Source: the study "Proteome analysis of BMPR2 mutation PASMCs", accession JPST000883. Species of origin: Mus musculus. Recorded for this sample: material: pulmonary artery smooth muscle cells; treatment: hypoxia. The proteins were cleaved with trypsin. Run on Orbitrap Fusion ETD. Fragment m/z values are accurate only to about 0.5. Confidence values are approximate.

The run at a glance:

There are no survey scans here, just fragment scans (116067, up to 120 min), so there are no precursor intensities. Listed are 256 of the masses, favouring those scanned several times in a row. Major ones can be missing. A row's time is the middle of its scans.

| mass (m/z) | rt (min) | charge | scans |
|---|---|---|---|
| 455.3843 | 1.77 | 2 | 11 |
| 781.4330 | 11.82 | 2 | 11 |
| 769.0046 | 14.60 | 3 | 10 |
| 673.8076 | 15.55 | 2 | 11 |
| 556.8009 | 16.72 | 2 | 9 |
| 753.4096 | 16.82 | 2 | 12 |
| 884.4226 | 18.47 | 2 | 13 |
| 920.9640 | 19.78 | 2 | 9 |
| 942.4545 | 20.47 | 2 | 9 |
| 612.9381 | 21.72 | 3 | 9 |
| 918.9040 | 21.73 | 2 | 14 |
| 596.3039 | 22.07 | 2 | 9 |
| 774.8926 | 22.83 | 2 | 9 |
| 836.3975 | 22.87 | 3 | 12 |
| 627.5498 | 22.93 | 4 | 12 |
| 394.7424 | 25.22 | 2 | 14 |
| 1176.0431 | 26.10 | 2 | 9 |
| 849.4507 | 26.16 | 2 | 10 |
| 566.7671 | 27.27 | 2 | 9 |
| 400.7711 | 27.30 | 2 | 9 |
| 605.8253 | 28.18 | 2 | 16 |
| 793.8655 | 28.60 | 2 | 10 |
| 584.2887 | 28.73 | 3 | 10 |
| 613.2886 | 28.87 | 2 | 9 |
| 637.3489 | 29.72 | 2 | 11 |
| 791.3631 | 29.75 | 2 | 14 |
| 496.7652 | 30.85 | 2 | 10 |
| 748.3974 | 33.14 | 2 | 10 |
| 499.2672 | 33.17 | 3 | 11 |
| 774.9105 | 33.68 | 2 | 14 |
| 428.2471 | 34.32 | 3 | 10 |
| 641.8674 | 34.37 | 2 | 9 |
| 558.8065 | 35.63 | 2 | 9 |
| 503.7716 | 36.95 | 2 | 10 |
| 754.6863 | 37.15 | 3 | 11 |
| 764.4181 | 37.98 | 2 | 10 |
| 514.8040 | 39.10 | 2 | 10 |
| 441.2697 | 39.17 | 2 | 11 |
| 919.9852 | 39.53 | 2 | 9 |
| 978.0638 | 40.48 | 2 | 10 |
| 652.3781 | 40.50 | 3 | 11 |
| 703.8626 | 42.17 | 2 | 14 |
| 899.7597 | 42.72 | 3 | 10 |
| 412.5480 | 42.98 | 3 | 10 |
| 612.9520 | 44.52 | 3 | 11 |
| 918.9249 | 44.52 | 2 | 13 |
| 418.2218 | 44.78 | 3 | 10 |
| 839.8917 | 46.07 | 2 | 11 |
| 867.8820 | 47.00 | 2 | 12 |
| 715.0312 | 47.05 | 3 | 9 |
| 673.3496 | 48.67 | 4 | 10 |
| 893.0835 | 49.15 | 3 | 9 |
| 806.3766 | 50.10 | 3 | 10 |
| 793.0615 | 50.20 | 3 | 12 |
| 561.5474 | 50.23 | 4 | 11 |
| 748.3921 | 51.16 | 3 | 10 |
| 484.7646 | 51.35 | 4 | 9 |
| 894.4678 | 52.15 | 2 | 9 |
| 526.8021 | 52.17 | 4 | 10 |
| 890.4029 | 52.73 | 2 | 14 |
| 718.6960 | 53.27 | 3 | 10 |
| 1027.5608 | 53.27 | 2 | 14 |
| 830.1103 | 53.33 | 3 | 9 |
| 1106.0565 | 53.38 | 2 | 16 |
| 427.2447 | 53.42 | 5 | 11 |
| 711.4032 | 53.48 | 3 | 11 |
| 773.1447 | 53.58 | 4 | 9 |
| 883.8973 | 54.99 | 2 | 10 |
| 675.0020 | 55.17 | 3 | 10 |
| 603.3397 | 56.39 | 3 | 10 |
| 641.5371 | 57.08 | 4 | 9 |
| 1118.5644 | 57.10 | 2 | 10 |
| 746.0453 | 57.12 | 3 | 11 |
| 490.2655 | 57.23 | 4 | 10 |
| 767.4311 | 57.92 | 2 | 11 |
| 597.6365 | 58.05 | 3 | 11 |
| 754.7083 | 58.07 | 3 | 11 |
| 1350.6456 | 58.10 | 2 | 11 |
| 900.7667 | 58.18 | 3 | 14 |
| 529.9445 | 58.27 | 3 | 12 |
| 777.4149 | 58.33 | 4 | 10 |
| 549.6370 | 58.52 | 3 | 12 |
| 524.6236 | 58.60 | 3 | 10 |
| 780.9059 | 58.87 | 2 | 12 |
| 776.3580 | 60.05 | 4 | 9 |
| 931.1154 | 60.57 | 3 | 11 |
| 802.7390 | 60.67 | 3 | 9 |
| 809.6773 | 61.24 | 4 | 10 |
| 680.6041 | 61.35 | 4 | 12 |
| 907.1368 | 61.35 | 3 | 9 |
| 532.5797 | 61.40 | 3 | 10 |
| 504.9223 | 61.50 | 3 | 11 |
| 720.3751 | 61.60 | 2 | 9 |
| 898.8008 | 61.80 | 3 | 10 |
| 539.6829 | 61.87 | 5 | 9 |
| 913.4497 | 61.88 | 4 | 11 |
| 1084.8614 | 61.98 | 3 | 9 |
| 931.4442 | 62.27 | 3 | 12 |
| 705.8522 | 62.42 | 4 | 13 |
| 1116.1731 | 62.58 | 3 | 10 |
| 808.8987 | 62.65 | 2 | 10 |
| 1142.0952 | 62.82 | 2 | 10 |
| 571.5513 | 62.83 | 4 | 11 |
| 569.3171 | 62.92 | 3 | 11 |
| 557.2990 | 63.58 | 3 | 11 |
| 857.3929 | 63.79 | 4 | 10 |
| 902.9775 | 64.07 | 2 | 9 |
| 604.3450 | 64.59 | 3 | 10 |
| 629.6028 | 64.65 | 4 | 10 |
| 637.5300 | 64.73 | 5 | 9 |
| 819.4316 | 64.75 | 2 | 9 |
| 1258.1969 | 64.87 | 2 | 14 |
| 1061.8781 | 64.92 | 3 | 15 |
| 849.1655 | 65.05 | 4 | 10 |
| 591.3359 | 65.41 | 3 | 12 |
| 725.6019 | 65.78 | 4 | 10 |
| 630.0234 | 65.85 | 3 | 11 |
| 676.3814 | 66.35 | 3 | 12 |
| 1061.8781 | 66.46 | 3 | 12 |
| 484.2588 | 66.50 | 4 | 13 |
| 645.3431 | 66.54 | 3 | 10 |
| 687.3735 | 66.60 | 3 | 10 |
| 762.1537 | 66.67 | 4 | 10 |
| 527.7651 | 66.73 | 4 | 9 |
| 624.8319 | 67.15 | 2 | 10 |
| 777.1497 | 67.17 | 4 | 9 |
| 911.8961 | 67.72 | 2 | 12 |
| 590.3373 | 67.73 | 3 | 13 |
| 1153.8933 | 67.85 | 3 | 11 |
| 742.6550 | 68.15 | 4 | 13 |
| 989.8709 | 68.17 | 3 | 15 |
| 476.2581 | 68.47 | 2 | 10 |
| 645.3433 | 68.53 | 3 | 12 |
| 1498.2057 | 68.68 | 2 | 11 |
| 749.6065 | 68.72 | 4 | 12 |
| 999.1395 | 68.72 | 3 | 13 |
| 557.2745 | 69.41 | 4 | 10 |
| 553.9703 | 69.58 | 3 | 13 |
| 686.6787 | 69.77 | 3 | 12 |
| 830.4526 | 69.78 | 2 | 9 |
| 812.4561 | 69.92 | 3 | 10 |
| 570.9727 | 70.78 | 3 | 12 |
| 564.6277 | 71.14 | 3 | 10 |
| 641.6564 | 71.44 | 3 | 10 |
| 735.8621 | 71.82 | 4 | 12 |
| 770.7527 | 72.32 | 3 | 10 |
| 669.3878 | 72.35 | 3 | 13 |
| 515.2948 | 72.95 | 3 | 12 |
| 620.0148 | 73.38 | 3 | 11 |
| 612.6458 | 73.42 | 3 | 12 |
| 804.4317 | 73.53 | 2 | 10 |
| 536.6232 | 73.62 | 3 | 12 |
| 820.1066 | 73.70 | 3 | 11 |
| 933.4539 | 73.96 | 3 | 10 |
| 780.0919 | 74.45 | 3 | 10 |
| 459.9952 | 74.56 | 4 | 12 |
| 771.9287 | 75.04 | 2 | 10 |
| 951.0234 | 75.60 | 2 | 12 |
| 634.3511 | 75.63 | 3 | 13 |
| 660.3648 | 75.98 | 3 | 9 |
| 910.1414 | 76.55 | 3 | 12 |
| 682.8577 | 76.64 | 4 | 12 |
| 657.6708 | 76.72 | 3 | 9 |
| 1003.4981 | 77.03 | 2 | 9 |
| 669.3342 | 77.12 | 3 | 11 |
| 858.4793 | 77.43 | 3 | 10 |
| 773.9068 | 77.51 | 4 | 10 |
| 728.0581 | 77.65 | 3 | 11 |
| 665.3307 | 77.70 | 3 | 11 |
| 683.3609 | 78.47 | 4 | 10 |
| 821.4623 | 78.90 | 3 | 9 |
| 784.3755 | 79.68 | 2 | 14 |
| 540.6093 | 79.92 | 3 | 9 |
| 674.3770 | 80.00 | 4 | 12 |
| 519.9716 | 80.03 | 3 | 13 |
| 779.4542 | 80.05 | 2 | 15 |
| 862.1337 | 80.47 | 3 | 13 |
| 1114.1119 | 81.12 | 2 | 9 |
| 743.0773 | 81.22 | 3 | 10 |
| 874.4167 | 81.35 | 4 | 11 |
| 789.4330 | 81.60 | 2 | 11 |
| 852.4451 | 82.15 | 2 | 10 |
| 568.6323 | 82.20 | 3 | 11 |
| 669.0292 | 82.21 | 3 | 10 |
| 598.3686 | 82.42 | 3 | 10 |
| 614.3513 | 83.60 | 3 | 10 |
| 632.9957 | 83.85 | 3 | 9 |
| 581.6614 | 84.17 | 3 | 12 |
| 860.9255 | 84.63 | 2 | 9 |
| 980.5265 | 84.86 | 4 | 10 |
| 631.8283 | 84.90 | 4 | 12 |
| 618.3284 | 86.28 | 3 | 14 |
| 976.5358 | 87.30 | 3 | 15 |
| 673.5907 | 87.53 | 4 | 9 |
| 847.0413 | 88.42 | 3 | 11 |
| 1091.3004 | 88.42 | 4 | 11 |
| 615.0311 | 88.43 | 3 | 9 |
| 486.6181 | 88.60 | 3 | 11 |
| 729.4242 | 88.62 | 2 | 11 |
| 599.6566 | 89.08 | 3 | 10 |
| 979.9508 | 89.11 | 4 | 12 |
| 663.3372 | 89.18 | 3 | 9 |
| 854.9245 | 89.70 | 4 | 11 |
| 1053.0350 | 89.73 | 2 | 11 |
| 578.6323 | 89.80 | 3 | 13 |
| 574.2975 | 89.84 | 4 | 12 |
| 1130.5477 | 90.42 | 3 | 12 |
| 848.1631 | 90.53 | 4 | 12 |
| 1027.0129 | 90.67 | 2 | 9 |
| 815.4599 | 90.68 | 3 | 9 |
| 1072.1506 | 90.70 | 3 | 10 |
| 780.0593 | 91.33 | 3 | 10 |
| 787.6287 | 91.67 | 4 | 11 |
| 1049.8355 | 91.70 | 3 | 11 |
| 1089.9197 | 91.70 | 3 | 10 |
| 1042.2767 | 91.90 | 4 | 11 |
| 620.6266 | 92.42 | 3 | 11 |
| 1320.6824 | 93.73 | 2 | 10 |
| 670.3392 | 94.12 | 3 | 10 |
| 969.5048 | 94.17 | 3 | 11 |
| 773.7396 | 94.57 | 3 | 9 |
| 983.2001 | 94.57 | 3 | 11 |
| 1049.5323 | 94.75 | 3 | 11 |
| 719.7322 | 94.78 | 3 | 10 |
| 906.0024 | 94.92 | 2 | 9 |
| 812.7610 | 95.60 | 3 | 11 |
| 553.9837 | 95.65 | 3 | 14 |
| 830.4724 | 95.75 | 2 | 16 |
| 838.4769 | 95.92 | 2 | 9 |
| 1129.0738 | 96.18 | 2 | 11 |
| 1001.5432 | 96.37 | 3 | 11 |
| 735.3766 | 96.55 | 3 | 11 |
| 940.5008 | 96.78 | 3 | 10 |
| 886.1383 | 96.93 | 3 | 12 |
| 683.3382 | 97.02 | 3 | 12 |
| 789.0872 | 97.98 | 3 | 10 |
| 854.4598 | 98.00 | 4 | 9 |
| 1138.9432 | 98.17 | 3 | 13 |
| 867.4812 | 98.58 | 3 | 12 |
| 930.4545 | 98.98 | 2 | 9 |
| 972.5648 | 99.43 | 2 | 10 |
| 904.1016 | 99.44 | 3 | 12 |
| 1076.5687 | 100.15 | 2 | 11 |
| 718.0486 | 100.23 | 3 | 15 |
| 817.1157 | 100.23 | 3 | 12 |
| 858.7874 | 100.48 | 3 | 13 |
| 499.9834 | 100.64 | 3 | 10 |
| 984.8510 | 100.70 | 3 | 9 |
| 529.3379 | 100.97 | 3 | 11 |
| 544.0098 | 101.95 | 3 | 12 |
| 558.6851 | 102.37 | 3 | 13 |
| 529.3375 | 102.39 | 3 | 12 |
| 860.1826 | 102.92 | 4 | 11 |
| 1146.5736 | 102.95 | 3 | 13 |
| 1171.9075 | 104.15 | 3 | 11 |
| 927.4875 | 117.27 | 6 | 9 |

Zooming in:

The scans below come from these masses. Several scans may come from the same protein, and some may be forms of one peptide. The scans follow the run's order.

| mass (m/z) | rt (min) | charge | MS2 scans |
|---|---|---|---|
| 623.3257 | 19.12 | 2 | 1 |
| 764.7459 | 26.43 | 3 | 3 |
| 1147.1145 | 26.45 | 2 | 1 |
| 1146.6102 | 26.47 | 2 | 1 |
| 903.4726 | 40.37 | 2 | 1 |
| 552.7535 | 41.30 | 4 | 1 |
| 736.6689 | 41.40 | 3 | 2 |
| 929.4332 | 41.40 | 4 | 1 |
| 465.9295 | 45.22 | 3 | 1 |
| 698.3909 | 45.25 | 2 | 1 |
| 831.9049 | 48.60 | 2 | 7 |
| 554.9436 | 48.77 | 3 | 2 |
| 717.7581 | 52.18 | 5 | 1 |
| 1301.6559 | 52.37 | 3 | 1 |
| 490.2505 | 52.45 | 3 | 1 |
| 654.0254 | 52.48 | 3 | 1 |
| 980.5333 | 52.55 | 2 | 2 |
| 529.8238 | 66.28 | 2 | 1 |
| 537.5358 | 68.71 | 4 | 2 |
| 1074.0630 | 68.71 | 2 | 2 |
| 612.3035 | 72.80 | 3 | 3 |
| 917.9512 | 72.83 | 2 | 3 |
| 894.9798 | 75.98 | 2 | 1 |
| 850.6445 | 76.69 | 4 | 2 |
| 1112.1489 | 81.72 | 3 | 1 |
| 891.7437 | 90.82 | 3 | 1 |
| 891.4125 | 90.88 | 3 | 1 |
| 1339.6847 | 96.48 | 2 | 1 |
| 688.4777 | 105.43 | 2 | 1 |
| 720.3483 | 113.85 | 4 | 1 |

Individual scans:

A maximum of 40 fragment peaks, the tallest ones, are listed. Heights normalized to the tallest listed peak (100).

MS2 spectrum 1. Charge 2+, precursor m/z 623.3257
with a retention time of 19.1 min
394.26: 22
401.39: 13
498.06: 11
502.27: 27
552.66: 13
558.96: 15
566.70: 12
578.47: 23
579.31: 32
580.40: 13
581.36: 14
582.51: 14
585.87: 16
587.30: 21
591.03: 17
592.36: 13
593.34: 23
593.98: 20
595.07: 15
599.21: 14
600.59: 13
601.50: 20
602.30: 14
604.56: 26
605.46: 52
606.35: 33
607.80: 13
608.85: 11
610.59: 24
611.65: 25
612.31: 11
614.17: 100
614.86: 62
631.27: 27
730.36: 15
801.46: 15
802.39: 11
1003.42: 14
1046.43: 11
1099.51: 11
Explained peaks:
614.17 → precursor-H2O^2
502.27 → y9^2
631.27 → y5
801.46 → y7
558.96 → y10^2
730.36 → y6
1003.42 → y9
401.39 → y7^2
498.06 → b5-H2O
1099.51 → b10
Match: ELSDAVNVRDK
Chance of being right: 99%
From: Tax1-binding protein 1 homolog (Tax1bp1, Q3UKC1)

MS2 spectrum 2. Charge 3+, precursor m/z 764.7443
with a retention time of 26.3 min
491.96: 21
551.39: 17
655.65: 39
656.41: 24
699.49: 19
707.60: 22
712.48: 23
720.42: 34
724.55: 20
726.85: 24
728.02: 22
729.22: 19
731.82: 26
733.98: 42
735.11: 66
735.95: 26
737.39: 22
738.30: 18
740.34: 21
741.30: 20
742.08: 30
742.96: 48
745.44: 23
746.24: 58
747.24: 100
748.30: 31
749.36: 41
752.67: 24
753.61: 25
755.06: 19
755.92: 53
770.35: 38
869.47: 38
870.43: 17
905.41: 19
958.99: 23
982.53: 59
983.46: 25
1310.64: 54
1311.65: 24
Explained peaks:
982.53 → b9
1310.64 → y14
655.65 → y14^2
770.35 → y8
869.47 → y9 or b8
983.46 → b9 iso1
1311.65 → y14 iso1
712.48 → y15^2 or b14^2
491.96 → b9^2
Match: RVETPASKIPEGSAVPATDAAPK
Chance of being right: 60%
From: Septin-9 (Septin9, Q80UG5), if the peptide is right

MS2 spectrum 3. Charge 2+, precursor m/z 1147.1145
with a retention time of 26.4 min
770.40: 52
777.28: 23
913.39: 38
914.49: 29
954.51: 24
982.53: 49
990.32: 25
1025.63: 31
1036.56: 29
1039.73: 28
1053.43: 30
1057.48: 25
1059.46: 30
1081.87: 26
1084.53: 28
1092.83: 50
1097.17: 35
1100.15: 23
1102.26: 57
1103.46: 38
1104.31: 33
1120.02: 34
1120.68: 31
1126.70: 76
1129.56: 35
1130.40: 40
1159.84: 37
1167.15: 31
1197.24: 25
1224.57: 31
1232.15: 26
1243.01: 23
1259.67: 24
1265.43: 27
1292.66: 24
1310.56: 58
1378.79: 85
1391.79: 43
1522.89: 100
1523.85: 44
Explained peaks:
1522.89 → b15
1310.56 → y14
770.40 → y8
982.53 → b9
1523.85 → b15 iso1
1084.53 → y12
1265.43 → b12
1292.66 → y14-H2O
954.51 → a9 or y20^2
Match: RVETPASKIPEGSAVPATDAAPK picked at isotope +1
Chance of being right: 60%
From: Septin-9 (Septin9, Q80UG5), if the peptide is right

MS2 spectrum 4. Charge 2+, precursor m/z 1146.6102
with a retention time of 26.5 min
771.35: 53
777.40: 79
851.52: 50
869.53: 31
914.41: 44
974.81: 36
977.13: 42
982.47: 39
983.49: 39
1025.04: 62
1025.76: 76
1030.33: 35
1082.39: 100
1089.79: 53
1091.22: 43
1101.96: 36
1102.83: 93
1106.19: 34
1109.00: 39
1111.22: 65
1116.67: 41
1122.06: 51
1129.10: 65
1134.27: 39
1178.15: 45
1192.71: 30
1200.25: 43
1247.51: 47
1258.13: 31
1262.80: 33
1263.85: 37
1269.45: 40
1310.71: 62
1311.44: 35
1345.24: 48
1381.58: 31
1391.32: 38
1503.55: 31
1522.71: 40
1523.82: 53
Explained peaks:
1310.71 → y14
1522.71 → b15
982.47 → b9
869.53 → y9 or b8
Match: RVETPASKIPEGSAVPATDAAPK
Chance of being right: 60%
From: Septin-9 (Septin9, Q80UG5), if the peptide is right

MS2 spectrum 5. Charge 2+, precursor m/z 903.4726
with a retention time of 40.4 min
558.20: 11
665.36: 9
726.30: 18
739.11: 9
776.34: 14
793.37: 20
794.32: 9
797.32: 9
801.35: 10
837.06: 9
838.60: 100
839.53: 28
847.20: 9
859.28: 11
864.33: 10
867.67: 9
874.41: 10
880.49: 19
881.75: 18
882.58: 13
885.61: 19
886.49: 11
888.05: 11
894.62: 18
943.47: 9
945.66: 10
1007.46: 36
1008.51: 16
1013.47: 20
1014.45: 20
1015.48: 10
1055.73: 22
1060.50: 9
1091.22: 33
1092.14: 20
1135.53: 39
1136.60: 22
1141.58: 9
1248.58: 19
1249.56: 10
Explained peaks:
1135.53 → y11
1007.46 → y10
1136.60 → y11 iso1
1013.47 → b9
793.37 → y8
1248.58 → y12
880.49 → b8-H2O
894.62 → precursor-H2O^2
1008.51 → y10 iso1
776.34 → y8-NH3
558.20 → b5
1249.56 → y12 iso1
794.32 → y8 iso1
665.36 → y7
739.11 → y14^2
1141.58 → b10
Match: LSEDIIKVDQGTASMAK
Chance of being right: 90%
From: Isoform 2 of Inhibitor of nuclear factor kappa-B kinase-interacting protein (Ikbip, Q9DBZ1-2)

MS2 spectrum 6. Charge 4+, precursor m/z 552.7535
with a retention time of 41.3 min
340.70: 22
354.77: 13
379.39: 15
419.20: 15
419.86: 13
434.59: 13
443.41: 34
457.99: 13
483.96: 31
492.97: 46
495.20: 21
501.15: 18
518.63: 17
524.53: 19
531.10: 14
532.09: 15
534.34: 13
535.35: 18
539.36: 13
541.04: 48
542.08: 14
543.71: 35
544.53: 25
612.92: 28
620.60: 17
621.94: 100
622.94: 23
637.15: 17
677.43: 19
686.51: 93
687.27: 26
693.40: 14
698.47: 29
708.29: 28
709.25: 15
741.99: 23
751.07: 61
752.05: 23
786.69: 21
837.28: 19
Explained peaks:
621.94 → y10^2
686.51 → y11^2
751.07 → y12^2
492.97 → y8^2
443.41 → y7^2
483.96 → b8^2
708.29 → b6
612.92 → b10^2 or y10-H2O^2
786.69 → y13^2
837.28 → b7
637.15 → b5
709.25 → b6 iso1
419.20 → b7^2
379.39 → y6^2
354.77 → b6^2
539.36 → b9-H2O^2
Match: MKDDFAEEEEVQSFGYKR
Chance of being right: 90%
From: Collectin-12 (Colec12, Q8K4Q8)

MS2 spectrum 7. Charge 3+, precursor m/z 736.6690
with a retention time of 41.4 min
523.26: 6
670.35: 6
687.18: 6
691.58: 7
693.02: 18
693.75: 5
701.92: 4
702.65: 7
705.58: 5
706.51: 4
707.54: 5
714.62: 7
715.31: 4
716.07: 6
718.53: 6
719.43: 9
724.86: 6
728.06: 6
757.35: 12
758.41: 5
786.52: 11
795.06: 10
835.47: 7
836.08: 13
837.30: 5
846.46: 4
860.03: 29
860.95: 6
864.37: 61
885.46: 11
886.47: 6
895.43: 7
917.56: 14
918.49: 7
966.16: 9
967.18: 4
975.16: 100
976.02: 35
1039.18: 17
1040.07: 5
Explained peaks:
975.16 → y16^2
860.03 → y14^2
693.02 → y17^3
1039.18 → y17^2
917.56 → y15^2
757.35 → y6
786.52 → y13^2
885.46 → y7
523.26 → y4
670.35 → y5
886.47 → y7 iso1
758.41 → y6 iso1
Match: MKDDFAEEEEVQSFGYKR
Chance of being right: 99%
From: Collectin-12 (Colec12, Q8K4Q8)

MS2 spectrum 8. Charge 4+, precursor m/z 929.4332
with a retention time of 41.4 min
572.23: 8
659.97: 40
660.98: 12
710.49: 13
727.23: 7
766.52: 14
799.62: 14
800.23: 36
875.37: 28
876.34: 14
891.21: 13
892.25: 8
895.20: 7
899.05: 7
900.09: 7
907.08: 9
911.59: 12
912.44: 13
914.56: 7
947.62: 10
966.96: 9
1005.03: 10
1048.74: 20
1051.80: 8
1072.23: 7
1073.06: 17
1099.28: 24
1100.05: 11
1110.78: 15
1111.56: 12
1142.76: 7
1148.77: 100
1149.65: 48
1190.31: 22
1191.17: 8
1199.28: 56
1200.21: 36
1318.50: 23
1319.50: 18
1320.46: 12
Explained peaks:
1148.77 → b20^2 or b31^3
1199.28 → b21^2
659.97 → y12^2
875.37 → y8
1099.28 → b19^2
1318.50 → y12
1190.31 → b21-H2O^2
1048.74 → b28^3
1319.50 → y12 iso1
1110.78 → b30^3 or y20^2
876.34 → y8 iso1
710.49 → y13^2
947.62 → b25^3
1005.03 → b27^3
572.23 → y5
1072.23 → b29^3
914.56 → b24^3
Match: LEPRPSVAEVPYRNQEDSEVTPSC[+57.0215]VGDMADNPR
Chance of being right: 90%
From: Septin-9 (Septin9, Q80UG5)

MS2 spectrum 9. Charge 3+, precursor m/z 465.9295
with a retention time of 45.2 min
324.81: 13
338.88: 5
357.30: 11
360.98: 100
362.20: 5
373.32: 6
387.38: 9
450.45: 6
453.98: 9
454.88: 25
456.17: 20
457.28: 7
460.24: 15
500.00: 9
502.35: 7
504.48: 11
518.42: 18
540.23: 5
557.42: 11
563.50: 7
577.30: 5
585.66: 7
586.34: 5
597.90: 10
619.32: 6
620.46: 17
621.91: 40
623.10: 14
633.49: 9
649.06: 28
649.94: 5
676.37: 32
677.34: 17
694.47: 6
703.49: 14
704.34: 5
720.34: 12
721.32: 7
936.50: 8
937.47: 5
Explained peaks:
360.98 → y6^2 or y3
676.37 → b7
649.06 → y12^2
518.42 → b10^2
620.46 → y11^2
677.34 → b7 iso1
460.24 → y4
720.34 → y6
387.38 → b8^2
936.50 → b9
721.32 → y6 iso1
937.47 → b9 iso1
338.88 → b7^2
Match: VGLVHGLPYVADR
Chance of being right: 99%
From: Ceramide glucosyltransferase (Ugcg, O88693)

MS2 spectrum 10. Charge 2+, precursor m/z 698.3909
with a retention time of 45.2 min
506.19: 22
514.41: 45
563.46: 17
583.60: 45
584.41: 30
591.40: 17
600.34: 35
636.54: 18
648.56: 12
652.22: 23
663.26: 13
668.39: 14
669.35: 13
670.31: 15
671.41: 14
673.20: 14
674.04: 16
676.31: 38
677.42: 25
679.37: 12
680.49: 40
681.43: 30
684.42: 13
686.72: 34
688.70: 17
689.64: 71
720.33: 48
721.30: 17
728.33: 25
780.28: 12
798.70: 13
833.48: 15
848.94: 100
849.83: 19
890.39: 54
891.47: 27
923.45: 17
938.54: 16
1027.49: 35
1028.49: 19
Explained peaks:
689.64 → precursor-H2O^2
890.39 → y8
720.33 → y6
514.41 → y9^2
676.31 → b7
1027.49 → y9
891.47 → y8 iso1
506.19 → b5
1028.49 → y9 iso1
721.30 → y6 iso1
833.48 → y7
Match: VGLVHGLPYVADR
Chance of being right: 90%
From: Ceramide glucosyltransferase (Ugcg, O88693)

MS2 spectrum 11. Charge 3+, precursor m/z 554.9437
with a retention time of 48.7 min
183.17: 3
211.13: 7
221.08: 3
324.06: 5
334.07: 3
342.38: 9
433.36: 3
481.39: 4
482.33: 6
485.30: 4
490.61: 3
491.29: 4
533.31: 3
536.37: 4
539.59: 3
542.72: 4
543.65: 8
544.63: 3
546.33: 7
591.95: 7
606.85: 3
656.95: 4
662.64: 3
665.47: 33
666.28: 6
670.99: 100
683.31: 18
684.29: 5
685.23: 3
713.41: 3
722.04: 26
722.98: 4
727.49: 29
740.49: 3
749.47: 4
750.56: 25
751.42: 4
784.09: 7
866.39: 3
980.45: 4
Explained peaks:
665.47 → y10^2
722.04 → y11^2
750.56 → y12^2
683.31 → y5
342.38 → y5^2
591.95 → y9^2
684.29 → y5 iso1
749.47 → b12^2
980.45 → b8
481.39 → b4
866.39 → b7
334.07 → b3
221.08 → b2
Match: YGLFKEQNPYEKF
Chance of being right: 99%
From: Pituitary tumor-transforming gene 1 protein-interacting protein (Pttg1ip, Q8R143)

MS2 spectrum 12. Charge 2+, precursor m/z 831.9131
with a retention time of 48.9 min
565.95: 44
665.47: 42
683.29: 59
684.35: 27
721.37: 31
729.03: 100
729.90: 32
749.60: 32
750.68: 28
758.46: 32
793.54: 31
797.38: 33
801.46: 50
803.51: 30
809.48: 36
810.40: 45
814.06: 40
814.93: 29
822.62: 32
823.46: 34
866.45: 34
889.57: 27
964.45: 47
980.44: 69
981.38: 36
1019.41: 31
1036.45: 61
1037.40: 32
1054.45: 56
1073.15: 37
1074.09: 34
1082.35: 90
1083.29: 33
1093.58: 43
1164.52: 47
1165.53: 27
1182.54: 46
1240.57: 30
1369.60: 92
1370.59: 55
Same neutral mass as scan 11, at another charge and at about the same time. Recurring here: that scan's b7, b8, y5 and y10^2.
Explained peaks:
1369.60 → b11
980.44 → b8
683.29 → y5
1054.45 → y8
1370.59 → b11 iso1
1182.54 → y9
665.47 → y10^2
981.38 → b8 iso1
866.45 → b7
797.38 → y6
822.62 → precursor-H2O^2
1240.57 → b10
684.35 → y5 iso1
Match: YGLFKEQNPYEKF
Chance of being right: 99%
From: Pituitary tumor-transforming gene 1 protein-interacting protein (Pttg1ip, Q8R143)

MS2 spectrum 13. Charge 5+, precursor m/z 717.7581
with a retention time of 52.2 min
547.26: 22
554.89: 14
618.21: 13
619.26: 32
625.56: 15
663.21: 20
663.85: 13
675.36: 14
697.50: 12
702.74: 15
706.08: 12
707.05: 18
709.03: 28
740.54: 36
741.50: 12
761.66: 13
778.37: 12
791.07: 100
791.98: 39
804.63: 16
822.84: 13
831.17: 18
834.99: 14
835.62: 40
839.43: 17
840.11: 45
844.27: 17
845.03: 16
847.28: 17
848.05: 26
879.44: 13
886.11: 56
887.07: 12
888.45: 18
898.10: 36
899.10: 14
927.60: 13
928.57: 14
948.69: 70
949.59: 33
Explained peaks:
791.07 → y13^2 or y20^3
948.69 → y16^2 or y25^3
740.54 → y12^2
898.10 → y15^2
879.44 → y7-H2O
Match: IVQTYHVNMAGTNPYTTITPQEIN[+0.9840]GKWDHVR
Chance of being right: 55%
Runners-up: IVQTYHVNMAGTNPYTTITPQ[+0.9840]EINGKWDHVR (confidence 5%)
From: Alpha-actinin-1 (Actn1, Q7TPR4), if the peptide is right

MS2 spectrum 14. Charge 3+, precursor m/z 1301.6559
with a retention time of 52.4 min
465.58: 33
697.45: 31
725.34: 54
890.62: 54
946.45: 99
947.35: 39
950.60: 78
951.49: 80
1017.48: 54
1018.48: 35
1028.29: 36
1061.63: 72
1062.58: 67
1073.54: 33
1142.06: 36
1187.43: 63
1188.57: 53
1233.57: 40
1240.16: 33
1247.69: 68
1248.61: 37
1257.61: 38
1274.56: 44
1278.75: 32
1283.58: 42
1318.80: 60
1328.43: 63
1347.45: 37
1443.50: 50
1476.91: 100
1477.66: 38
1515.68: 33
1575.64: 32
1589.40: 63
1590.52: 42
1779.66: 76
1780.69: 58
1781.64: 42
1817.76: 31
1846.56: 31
Explained peaks:
946.45 → y8
951.49 → b17^2
950.60 → b8
1247.69 → b11
1328.43 → y24^2
1187.43 → y21^2
1318.80 → b12
725.34 → b6
1017.48 → y9
1443.50 → b26^2
1233.57 → y11
947.35 → y8 iso1
1477.66 → y27^2
1248.61 → b11 iso1
1018.48 → y9 iso1
1278.75 → b23^2
Match: RVEIQVPKPAEAPN[+0.9840]C[+57.0215]PLPSQTLENSEAPMSQLQSR
Chance of being right: 20%
Runners-up: RVEIQVPKPAEAPNC[+57.0215]PLPSQ[+0.9840]TLENSEAPMSQLQSR (confidence 10%)
From: Septin-9 (Septin9, Q80UG5), if the peptide is right

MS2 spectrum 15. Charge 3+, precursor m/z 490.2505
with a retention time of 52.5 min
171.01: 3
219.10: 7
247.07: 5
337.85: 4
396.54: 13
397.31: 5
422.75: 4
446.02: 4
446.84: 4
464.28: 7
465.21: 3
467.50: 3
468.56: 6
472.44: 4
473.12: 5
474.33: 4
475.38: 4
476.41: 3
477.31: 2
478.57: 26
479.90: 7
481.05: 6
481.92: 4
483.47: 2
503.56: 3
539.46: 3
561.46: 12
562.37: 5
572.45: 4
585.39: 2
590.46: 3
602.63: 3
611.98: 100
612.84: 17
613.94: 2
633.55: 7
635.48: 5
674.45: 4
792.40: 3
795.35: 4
Explained peaks:
611.98 → y11^2
561.46 → y10^2
219.10 → a2
468.56 → y8^2
247.07 → b2
475.38 → y4
Match: DMTDAFILSAEKK
Chance of being right: 99%
From: Cytochrome P450 1B1 (Cyp1b1, Q64429)

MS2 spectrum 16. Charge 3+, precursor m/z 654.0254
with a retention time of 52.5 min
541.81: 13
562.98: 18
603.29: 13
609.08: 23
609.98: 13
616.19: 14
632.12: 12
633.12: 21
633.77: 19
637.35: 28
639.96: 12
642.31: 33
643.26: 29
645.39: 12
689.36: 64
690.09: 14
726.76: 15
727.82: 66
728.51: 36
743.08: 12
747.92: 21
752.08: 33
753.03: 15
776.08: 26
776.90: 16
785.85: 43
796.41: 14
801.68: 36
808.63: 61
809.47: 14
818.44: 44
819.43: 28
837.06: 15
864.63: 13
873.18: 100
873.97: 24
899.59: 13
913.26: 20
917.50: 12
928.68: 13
Explained peaks:
873.18 → y15^2
808.63 → y14^2
818.44 → y7
752.08 → y13^2
819.43 → y7 iso1
917.50 → y8
Match: NTEIENTKLVSEIQTLK
Chance of being right: 90%
From: Tax1-binding protein 1 homolog (Tax1bp1, Q3UKC1)

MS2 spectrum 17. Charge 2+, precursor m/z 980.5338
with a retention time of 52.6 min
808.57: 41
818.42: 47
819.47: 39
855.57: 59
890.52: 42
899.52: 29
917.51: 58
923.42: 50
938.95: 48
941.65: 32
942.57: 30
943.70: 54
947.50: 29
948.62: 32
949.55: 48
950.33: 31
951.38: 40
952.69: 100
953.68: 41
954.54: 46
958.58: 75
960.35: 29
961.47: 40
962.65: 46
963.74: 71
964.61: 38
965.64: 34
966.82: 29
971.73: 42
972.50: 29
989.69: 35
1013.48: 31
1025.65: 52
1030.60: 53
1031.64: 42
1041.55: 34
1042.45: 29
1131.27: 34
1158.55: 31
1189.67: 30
Same neutral mass as scan 16, at another charge and at about the same time. Shared peaks include that scan's y7, y8 and y14^2.
Explained peaks:
917.51 → y8
1030.60 → y9
818.42 → y7
1031.64 → y9 iso1
971.73 → precursor-H2O^2
808.57 → y14^2
1158.55 → y10
899.52 → y8-H2O
Match: NTEIENTKLVSEIQTLK
Chance of being right: 90%
From: Tax1-binding protein 1 homolog (Tax1bp1, Q3UKC1)

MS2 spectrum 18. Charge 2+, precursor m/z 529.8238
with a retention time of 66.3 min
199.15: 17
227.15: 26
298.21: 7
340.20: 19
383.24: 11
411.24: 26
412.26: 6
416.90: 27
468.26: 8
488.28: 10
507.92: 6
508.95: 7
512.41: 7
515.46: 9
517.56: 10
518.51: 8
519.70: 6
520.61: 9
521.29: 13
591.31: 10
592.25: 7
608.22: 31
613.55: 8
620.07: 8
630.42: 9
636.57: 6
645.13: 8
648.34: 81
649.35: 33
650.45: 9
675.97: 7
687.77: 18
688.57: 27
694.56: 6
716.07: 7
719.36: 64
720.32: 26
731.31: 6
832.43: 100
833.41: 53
Explained peaks:
832.43 → y8
648.34 → y6
719.36 → y7
833.41 → y8 iso1
649.35 → y6 iso1
416.90 → y8^2
720.32 → y7 iso1
411.24 → b4
227.15 → b2
340.20 → b3
199.15 → a2
383.24 → a4 or y3-H2O
488.28 → y4
591.31 → y5
520.61 → precursor-H2O^2
468.26 → b5
412.26 → b4 iso1
Match: LLLAGCSLLR
Chance of being right: 99%
From: Transmembrane protein 176A (Tmem176a, Q9DCS1)

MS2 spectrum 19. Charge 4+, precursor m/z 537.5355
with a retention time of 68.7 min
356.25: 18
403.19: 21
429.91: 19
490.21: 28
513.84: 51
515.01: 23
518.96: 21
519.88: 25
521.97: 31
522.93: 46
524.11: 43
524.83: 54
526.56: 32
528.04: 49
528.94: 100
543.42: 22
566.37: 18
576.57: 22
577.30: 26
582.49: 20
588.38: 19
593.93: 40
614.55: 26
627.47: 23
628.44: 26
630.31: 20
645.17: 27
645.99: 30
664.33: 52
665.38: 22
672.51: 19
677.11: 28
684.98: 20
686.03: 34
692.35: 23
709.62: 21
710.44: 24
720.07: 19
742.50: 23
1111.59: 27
Explained peaks:
664.33 → y6
686.03 → b13^2
490.21 → y4
645.17 → y12^2
577.30 → y5
742.50 → b14^2
543.42 → b10^2
665.38 → y6 iso1
403.19 → y3
630.31 → b6
588.38 → y11^2
429.91 → b8^2
Match: KVETATVENIGDLLSSSIDR
Chance of being right: 99%
From: Isoform 2 of Inhibitor of nuclear factor kappa-B kinase-interacting protein (Ikbip, Q9DBZ1-2)

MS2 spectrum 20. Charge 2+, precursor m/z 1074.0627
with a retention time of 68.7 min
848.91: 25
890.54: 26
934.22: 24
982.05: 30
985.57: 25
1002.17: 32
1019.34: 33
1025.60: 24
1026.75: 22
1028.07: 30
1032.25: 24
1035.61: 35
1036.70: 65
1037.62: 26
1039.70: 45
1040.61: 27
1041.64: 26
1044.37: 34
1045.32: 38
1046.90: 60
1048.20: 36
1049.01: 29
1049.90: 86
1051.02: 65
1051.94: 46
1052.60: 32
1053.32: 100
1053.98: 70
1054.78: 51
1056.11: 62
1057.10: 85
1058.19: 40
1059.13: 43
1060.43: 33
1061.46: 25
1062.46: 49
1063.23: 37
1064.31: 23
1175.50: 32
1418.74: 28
Explained peaks:
1062.46 → y10
1175.50 → y11
1418.74 → y13
890.54 → y8
Match: KVETATVENIGDLLSSSIDR
Chance of being right: 60%
From: Isoform 2 of Inhibitor of nuclear factor kappa-B kinase-interacting protein (Ikbip, Q9DBZ1-2), if the peptide is right

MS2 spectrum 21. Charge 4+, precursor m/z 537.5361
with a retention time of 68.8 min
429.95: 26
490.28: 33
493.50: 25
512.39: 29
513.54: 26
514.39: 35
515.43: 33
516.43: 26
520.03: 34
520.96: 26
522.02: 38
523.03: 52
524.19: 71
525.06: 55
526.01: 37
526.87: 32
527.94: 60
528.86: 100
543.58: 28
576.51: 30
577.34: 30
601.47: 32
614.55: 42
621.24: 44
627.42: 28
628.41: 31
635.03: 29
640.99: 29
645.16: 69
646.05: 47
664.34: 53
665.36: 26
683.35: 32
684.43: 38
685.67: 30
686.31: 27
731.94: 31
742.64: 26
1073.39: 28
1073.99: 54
Same precursor as scan 19 and at about the same time. The peaks in common include that scan's b8^2, b10^2, b13^2, b14^2, y4, y6 and y12^2.
Explained peaks:
645.16 → y12^2
664.34 → y6
490.28 → y4
512.39 → b5-NH3
543.58 → b10^2
686.31 → b13^2
429.95 → b8^2
742.64 → b14^2
665.36 → y6 iso1
Match: KVETATVENIGDLLSSSIDR
Chance of being right: 90%
From: Isoform 2 of Inhibitor of nuclear factor kappa-B kinase-interacting protein (Ikbip, Q9DBZ1-2)

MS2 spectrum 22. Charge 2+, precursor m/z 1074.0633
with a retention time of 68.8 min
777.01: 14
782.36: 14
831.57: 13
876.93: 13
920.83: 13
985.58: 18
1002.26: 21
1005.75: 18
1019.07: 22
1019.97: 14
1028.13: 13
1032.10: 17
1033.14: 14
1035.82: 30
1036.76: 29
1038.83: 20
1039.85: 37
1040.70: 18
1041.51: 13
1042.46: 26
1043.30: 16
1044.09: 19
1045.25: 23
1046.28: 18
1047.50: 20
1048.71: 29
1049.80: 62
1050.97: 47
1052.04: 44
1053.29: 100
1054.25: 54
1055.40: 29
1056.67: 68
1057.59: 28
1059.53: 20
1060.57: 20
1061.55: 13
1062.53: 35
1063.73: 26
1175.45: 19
Explained peaks:
1062.53 → y10
1175.45 → y11
Match: KVETATVENIGDLLSSSIDR
Chance of being right: 60%
From: Isoform 2 of Inhibitor of nuclear factor kappa-B kinase-interacting protein (Ikbip, Q9DBZ1-2), if the peptide is right

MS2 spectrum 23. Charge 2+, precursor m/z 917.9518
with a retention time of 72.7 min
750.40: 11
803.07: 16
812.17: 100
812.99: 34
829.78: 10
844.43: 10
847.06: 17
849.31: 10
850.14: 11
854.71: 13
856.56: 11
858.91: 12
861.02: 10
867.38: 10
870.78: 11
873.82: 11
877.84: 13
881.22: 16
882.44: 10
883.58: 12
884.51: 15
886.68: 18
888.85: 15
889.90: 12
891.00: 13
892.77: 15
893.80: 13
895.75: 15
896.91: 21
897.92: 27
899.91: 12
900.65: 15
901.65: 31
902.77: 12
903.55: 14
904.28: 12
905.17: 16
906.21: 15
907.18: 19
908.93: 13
Explained peaks:
812.17 → y14^2
908.93 → precursor-H2O^2
750.40 → y6
849.31 → y7
Match: VIPDTLTDMVNQMTEK
Chance of being right: 60%
From: Ceramide glucosyltransferase (Ugcg, O88693), if the peptide is right

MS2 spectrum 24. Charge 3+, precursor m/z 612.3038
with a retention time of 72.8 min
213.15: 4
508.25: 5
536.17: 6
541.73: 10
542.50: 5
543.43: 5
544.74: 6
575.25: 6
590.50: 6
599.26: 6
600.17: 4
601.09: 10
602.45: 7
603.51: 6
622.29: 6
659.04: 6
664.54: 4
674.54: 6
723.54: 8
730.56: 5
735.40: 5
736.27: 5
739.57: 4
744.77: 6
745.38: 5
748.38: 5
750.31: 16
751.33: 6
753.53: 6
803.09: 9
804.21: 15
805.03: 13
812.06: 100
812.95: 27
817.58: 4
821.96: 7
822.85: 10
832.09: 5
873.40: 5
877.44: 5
Explained peaks:
812.06 → y14^2
750.31 → y6
803.09 → y14-H2O^2
751.33 → y6 iso1
543.43 → b10^2
664.54 → b12^2
213.15 → b2
Match: VIPDTLTDMVNQMTEK
Chance of being right: 90%
From: Ceramide glucosyltransferase (Ugcg, O88693)

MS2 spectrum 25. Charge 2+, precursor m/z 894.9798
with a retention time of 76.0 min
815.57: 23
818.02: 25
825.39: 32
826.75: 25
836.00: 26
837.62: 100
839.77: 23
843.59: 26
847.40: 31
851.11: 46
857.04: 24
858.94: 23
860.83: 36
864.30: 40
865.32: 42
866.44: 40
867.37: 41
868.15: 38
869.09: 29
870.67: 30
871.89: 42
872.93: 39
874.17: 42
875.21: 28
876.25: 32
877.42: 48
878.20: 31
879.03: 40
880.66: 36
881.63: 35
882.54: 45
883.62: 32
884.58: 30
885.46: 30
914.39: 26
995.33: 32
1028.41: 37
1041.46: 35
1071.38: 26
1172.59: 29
Explained peaks:
837.62 → y14^2
1041.46 → y9
1172.59 → b10
Match: DFSRLEPLVDDLTLR
Chance of being right: 60%
From: Isoform 2 of Inhibitor of nuclear factor kappa-B kinase-interacting protein (Ikbip, Q9DBZ1-2), if the peptide is right

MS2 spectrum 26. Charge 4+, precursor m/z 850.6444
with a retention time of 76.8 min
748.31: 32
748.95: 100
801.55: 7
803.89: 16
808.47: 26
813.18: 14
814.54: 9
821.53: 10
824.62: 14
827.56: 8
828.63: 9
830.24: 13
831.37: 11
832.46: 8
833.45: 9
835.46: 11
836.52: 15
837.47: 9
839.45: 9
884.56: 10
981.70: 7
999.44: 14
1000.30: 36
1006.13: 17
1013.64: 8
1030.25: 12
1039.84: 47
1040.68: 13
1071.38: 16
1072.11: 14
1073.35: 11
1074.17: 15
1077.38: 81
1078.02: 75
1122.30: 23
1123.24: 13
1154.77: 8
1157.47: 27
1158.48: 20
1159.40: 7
Explained peaks:
1077.38 → y29^3
748.31 → y20^3
1157.47 → b11
1158.48 → b11 iso1
835.46 → y15^2
981.70 → y17^2
Match: AVLTC[+57.0215]SEHDGSPPSEYSWFKDGISMLTADAK
Chance of being right: 90%
From: Junctional adhesion molecule A (F11r, O88792)

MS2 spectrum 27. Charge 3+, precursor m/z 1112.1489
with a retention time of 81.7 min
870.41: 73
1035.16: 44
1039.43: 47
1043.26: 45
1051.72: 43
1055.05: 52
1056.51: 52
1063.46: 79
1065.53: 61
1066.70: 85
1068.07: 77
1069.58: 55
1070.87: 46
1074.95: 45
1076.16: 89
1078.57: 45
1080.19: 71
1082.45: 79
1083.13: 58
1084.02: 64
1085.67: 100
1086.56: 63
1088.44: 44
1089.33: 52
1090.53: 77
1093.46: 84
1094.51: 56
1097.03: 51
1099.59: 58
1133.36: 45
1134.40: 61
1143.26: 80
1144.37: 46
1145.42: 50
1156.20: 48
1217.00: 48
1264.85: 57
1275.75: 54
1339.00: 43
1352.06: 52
Explained peaks:
870.41 → y8
1069.58 → y10 or b19^2
1145.42 → y20^2
Match: SGDLIFDPVTAFDSGEYYC[+57.0215]QAQN[+0.9840]GYGTAMR
Chance of being right: 30%
From: Junctional adhesion molecule A (F11r, O88792), if the peptide is right

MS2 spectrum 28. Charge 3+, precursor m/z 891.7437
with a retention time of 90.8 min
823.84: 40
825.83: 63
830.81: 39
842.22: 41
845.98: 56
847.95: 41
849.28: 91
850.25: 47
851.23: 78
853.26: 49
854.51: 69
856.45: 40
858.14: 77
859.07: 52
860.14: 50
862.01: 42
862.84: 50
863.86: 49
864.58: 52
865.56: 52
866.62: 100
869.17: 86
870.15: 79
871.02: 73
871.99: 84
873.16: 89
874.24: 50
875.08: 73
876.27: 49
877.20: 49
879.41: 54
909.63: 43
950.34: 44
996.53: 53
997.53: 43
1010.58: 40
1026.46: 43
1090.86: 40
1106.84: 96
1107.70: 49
Explained peaks: none made
Match: none found

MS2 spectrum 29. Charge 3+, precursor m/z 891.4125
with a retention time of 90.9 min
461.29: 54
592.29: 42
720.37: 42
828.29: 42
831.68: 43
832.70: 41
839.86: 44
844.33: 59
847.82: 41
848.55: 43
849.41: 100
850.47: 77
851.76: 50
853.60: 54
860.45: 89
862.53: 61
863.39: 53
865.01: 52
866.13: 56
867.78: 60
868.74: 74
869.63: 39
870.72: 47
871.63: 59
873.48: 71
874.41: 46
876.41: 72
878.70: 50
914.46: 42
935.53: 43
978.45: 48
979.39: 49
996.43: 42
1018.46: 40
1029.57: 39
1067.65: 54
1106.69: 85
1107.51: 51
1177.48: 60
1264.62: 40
Explained peaks:
849.41 → y6 or b7
1106.69 → b19^2
1177.48 → b10
1067.65 → y8
461.29 → y3
592.29 → y4
720.37 → y5
996.43 → y7
Match: FQDSEEITNIELADAFEQMWQK
Chance of being right: 90%
From: GPI-anchor transamidase (Pigk, Q9CXY9)

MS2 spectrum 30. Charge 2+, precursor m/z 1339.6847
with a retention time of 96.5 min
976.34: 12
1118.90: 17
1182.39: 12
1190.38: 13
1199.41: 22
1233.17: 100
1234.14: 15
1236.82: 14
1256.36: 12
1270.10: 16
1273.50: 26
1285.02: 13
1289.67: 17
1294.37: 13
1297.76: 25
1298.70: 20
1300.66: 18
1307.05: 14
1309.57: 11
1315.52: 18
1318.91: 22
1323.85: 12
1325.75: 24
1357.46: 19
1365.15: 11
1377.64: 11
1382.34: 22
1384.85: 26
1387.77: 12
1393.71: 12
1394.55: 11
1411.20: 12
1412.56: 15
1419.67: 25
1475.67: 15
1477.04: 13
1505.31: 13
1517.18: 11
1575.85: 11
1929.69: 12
Explained peaks:
1273.50 → b11-H2O or y11
1387.77 → y12
1575.85 → y14
Match: [+42.0106]-TSFQEVQLQTSNFAHVIFQNVAK
Chance of being right: 60%
From: Tax1-binding protein 1 homolog (Tax1bp1, Q3UKC1), if the peptide is right

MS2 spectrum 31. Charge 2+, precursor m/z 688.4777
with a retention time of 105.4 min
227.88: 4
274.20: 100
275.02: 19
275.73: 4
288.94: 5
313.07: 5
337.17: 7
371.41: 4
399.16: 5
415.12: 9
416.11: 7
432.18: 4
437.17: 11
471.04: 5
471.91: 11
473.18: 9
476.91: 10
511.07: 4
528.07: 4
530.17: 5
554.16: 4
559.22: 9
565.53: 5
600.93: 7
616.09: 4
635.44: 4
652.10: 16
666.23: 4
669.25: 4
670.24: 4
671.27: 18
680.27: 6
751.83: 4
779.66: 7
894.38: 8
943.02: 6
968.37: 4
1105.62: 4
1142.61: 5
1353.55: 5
Explained peaks: none made
Match: no confident match

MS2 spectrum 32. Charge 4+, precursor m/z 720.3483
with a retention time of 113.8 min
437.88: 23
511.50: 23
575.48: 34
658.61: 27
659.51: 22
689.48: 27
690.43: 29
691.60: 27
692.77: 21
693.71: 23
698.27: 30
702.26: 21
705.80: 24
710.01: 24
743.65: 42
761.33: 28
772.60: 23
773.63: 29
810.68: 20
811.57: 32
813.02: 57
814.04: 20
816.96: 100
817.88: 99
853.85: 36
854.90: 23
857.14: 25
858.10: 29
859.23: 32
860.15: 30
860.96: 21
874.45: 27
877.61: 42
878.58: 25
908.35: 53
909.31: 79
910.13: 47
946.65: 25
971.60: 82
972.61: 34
Explained peaks: none made
Match: unassigned

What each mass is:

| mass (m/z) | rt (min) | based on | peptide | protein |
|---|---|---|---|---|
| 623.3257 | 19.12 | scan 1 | ELSDAVNVRDK | Tax1bp1 |
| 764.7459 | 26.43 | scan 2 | RVETPASKIPEGSAVPATDAAPK (uncertain) | Septin9, if the peptide is right |
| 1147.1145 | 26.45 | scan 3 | RVETPASKIPEGSAVPATDAAPK picked at isotope +1 (uncertain) | Septin9, if the peptide is right |
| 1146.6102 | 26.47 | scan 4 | RVETPASKIPEGSAVPATDAAPK (uncertain) | Septin9, if the peptide is right |
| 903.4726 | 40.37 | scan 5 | LSEDIIKVDQGTASMAK | Ikbip |
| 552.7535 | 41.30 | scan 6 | MKDDFAEEEEVQSFGYKR | Colec12 |
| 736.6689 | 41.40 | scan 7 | MKDDFAEEEEVQSFGYKR | Colec12 |
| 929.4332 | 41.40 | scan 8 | LEPRPSVAEVPYRNQEDSEVTPSC[+57.0215]VGDMADNPR | Septin9 |
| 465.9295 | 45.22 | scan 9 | VGLVHGLPYVADR | Ugcg |
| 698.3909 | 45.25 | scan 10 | VGLVHGLPYVADR | Ugcg |
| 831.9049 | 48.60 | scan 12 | YGLFKEQNPYEKF | Pttg1ip |
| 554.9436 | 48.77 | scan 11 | YGLFKEQNPYEKF | Pttg1ip |
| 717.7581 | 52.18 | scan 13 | IVQTYHVNMAGTNPYTTITPQEIN[+0.9840]GKWDHVR (uncertain) | Actn1, if the peptide is right |
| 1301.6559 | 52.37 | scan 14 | RVEIQVPKPAEAPN[+0.9840]C[+57.0215]PLPSQTLENSEAPMSQLQSR (only a guess) | Septin9, if the peptide is right |
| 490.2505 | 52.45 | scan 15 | DMTDAFILSAEKK | Cyp1b1 |
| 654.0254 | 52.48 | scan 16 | NTEIENTKLVSEIQTLK | Tax1bp1 |
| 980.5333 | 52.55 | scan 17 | NTEIENTKLVSEIQTLK | Tax1bp1 |
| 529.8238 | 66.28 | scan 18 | LLLAGCSLLR | Tmem176a |
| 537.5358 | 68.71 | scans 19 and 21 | KVETATVENIGDLLSSSIDR | Ikbip |
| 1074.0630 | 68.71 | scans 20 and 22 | KVETATVENIGDLLSSSIDR (uncertain) | Ikbip, if the peptide is right |
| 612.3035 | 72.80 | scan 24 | VIPDTLTDMVNQMTEK | Ugcg |
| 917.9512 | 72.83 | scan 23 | VIPDTLTDMVNQMTEK (uncertain) | Ugcg, if the peptide is right |
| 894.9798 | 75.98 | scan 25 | DFSRLEPLVDDLTLR (uncertain) | Ikbip, if the peptide is right |
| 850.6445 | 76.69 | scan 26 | AVLTC[+57.0215]SEHDGSPPSEYSWFKDGISMLTADAK | F11r |
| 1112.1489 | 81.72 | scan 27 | SGDLIFDPVTAFDSGEYYC[+57.0215]QAQN[+0.9840]GYGTAMR (only a guess) | F11r, if the peptide is right |
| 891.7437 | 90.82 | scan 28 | unlabelled | - |
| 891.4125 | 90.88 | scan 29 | FQDSEEITNIELADAFEQMWQK | Pigk |
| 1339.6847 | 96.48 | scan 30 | [+42.0106]-TSFQEVQLQTSNFAHVIFQNVAK (uncertain) | Tax1bp1, if the peptide is right |
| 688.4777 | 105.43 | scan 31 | unlabelled | - |
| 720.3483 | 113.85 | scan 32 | unlabelled | - |

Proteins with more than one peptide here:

- Scans 1, 16 and 17: 2 peptides of Tax1-binding protein 1 homolog (Tax1bp1, Q3UKC1). These scans cover residues 289-305 and 376-386 of its 814 residues. Scan 30 may belong here too.
- Scans 5, 19 and 21: 2 peptides of Isoform 2 of Inhibitor of nuclear factor kappa-B kinase-interacting protein (Ikbip, Q9DBZ1-2). These scans cover residues 147-163 and 202-221 of its 345 residues. Scans 20, 22 and 25 may belong here too.
- Scans 9, 10 and 24: 2 peptides of Ceramide glucosyltransferase (Ugcg, O88693). These scans cover residues 149-177 of its 394 residues. Scan 23 may belong here too.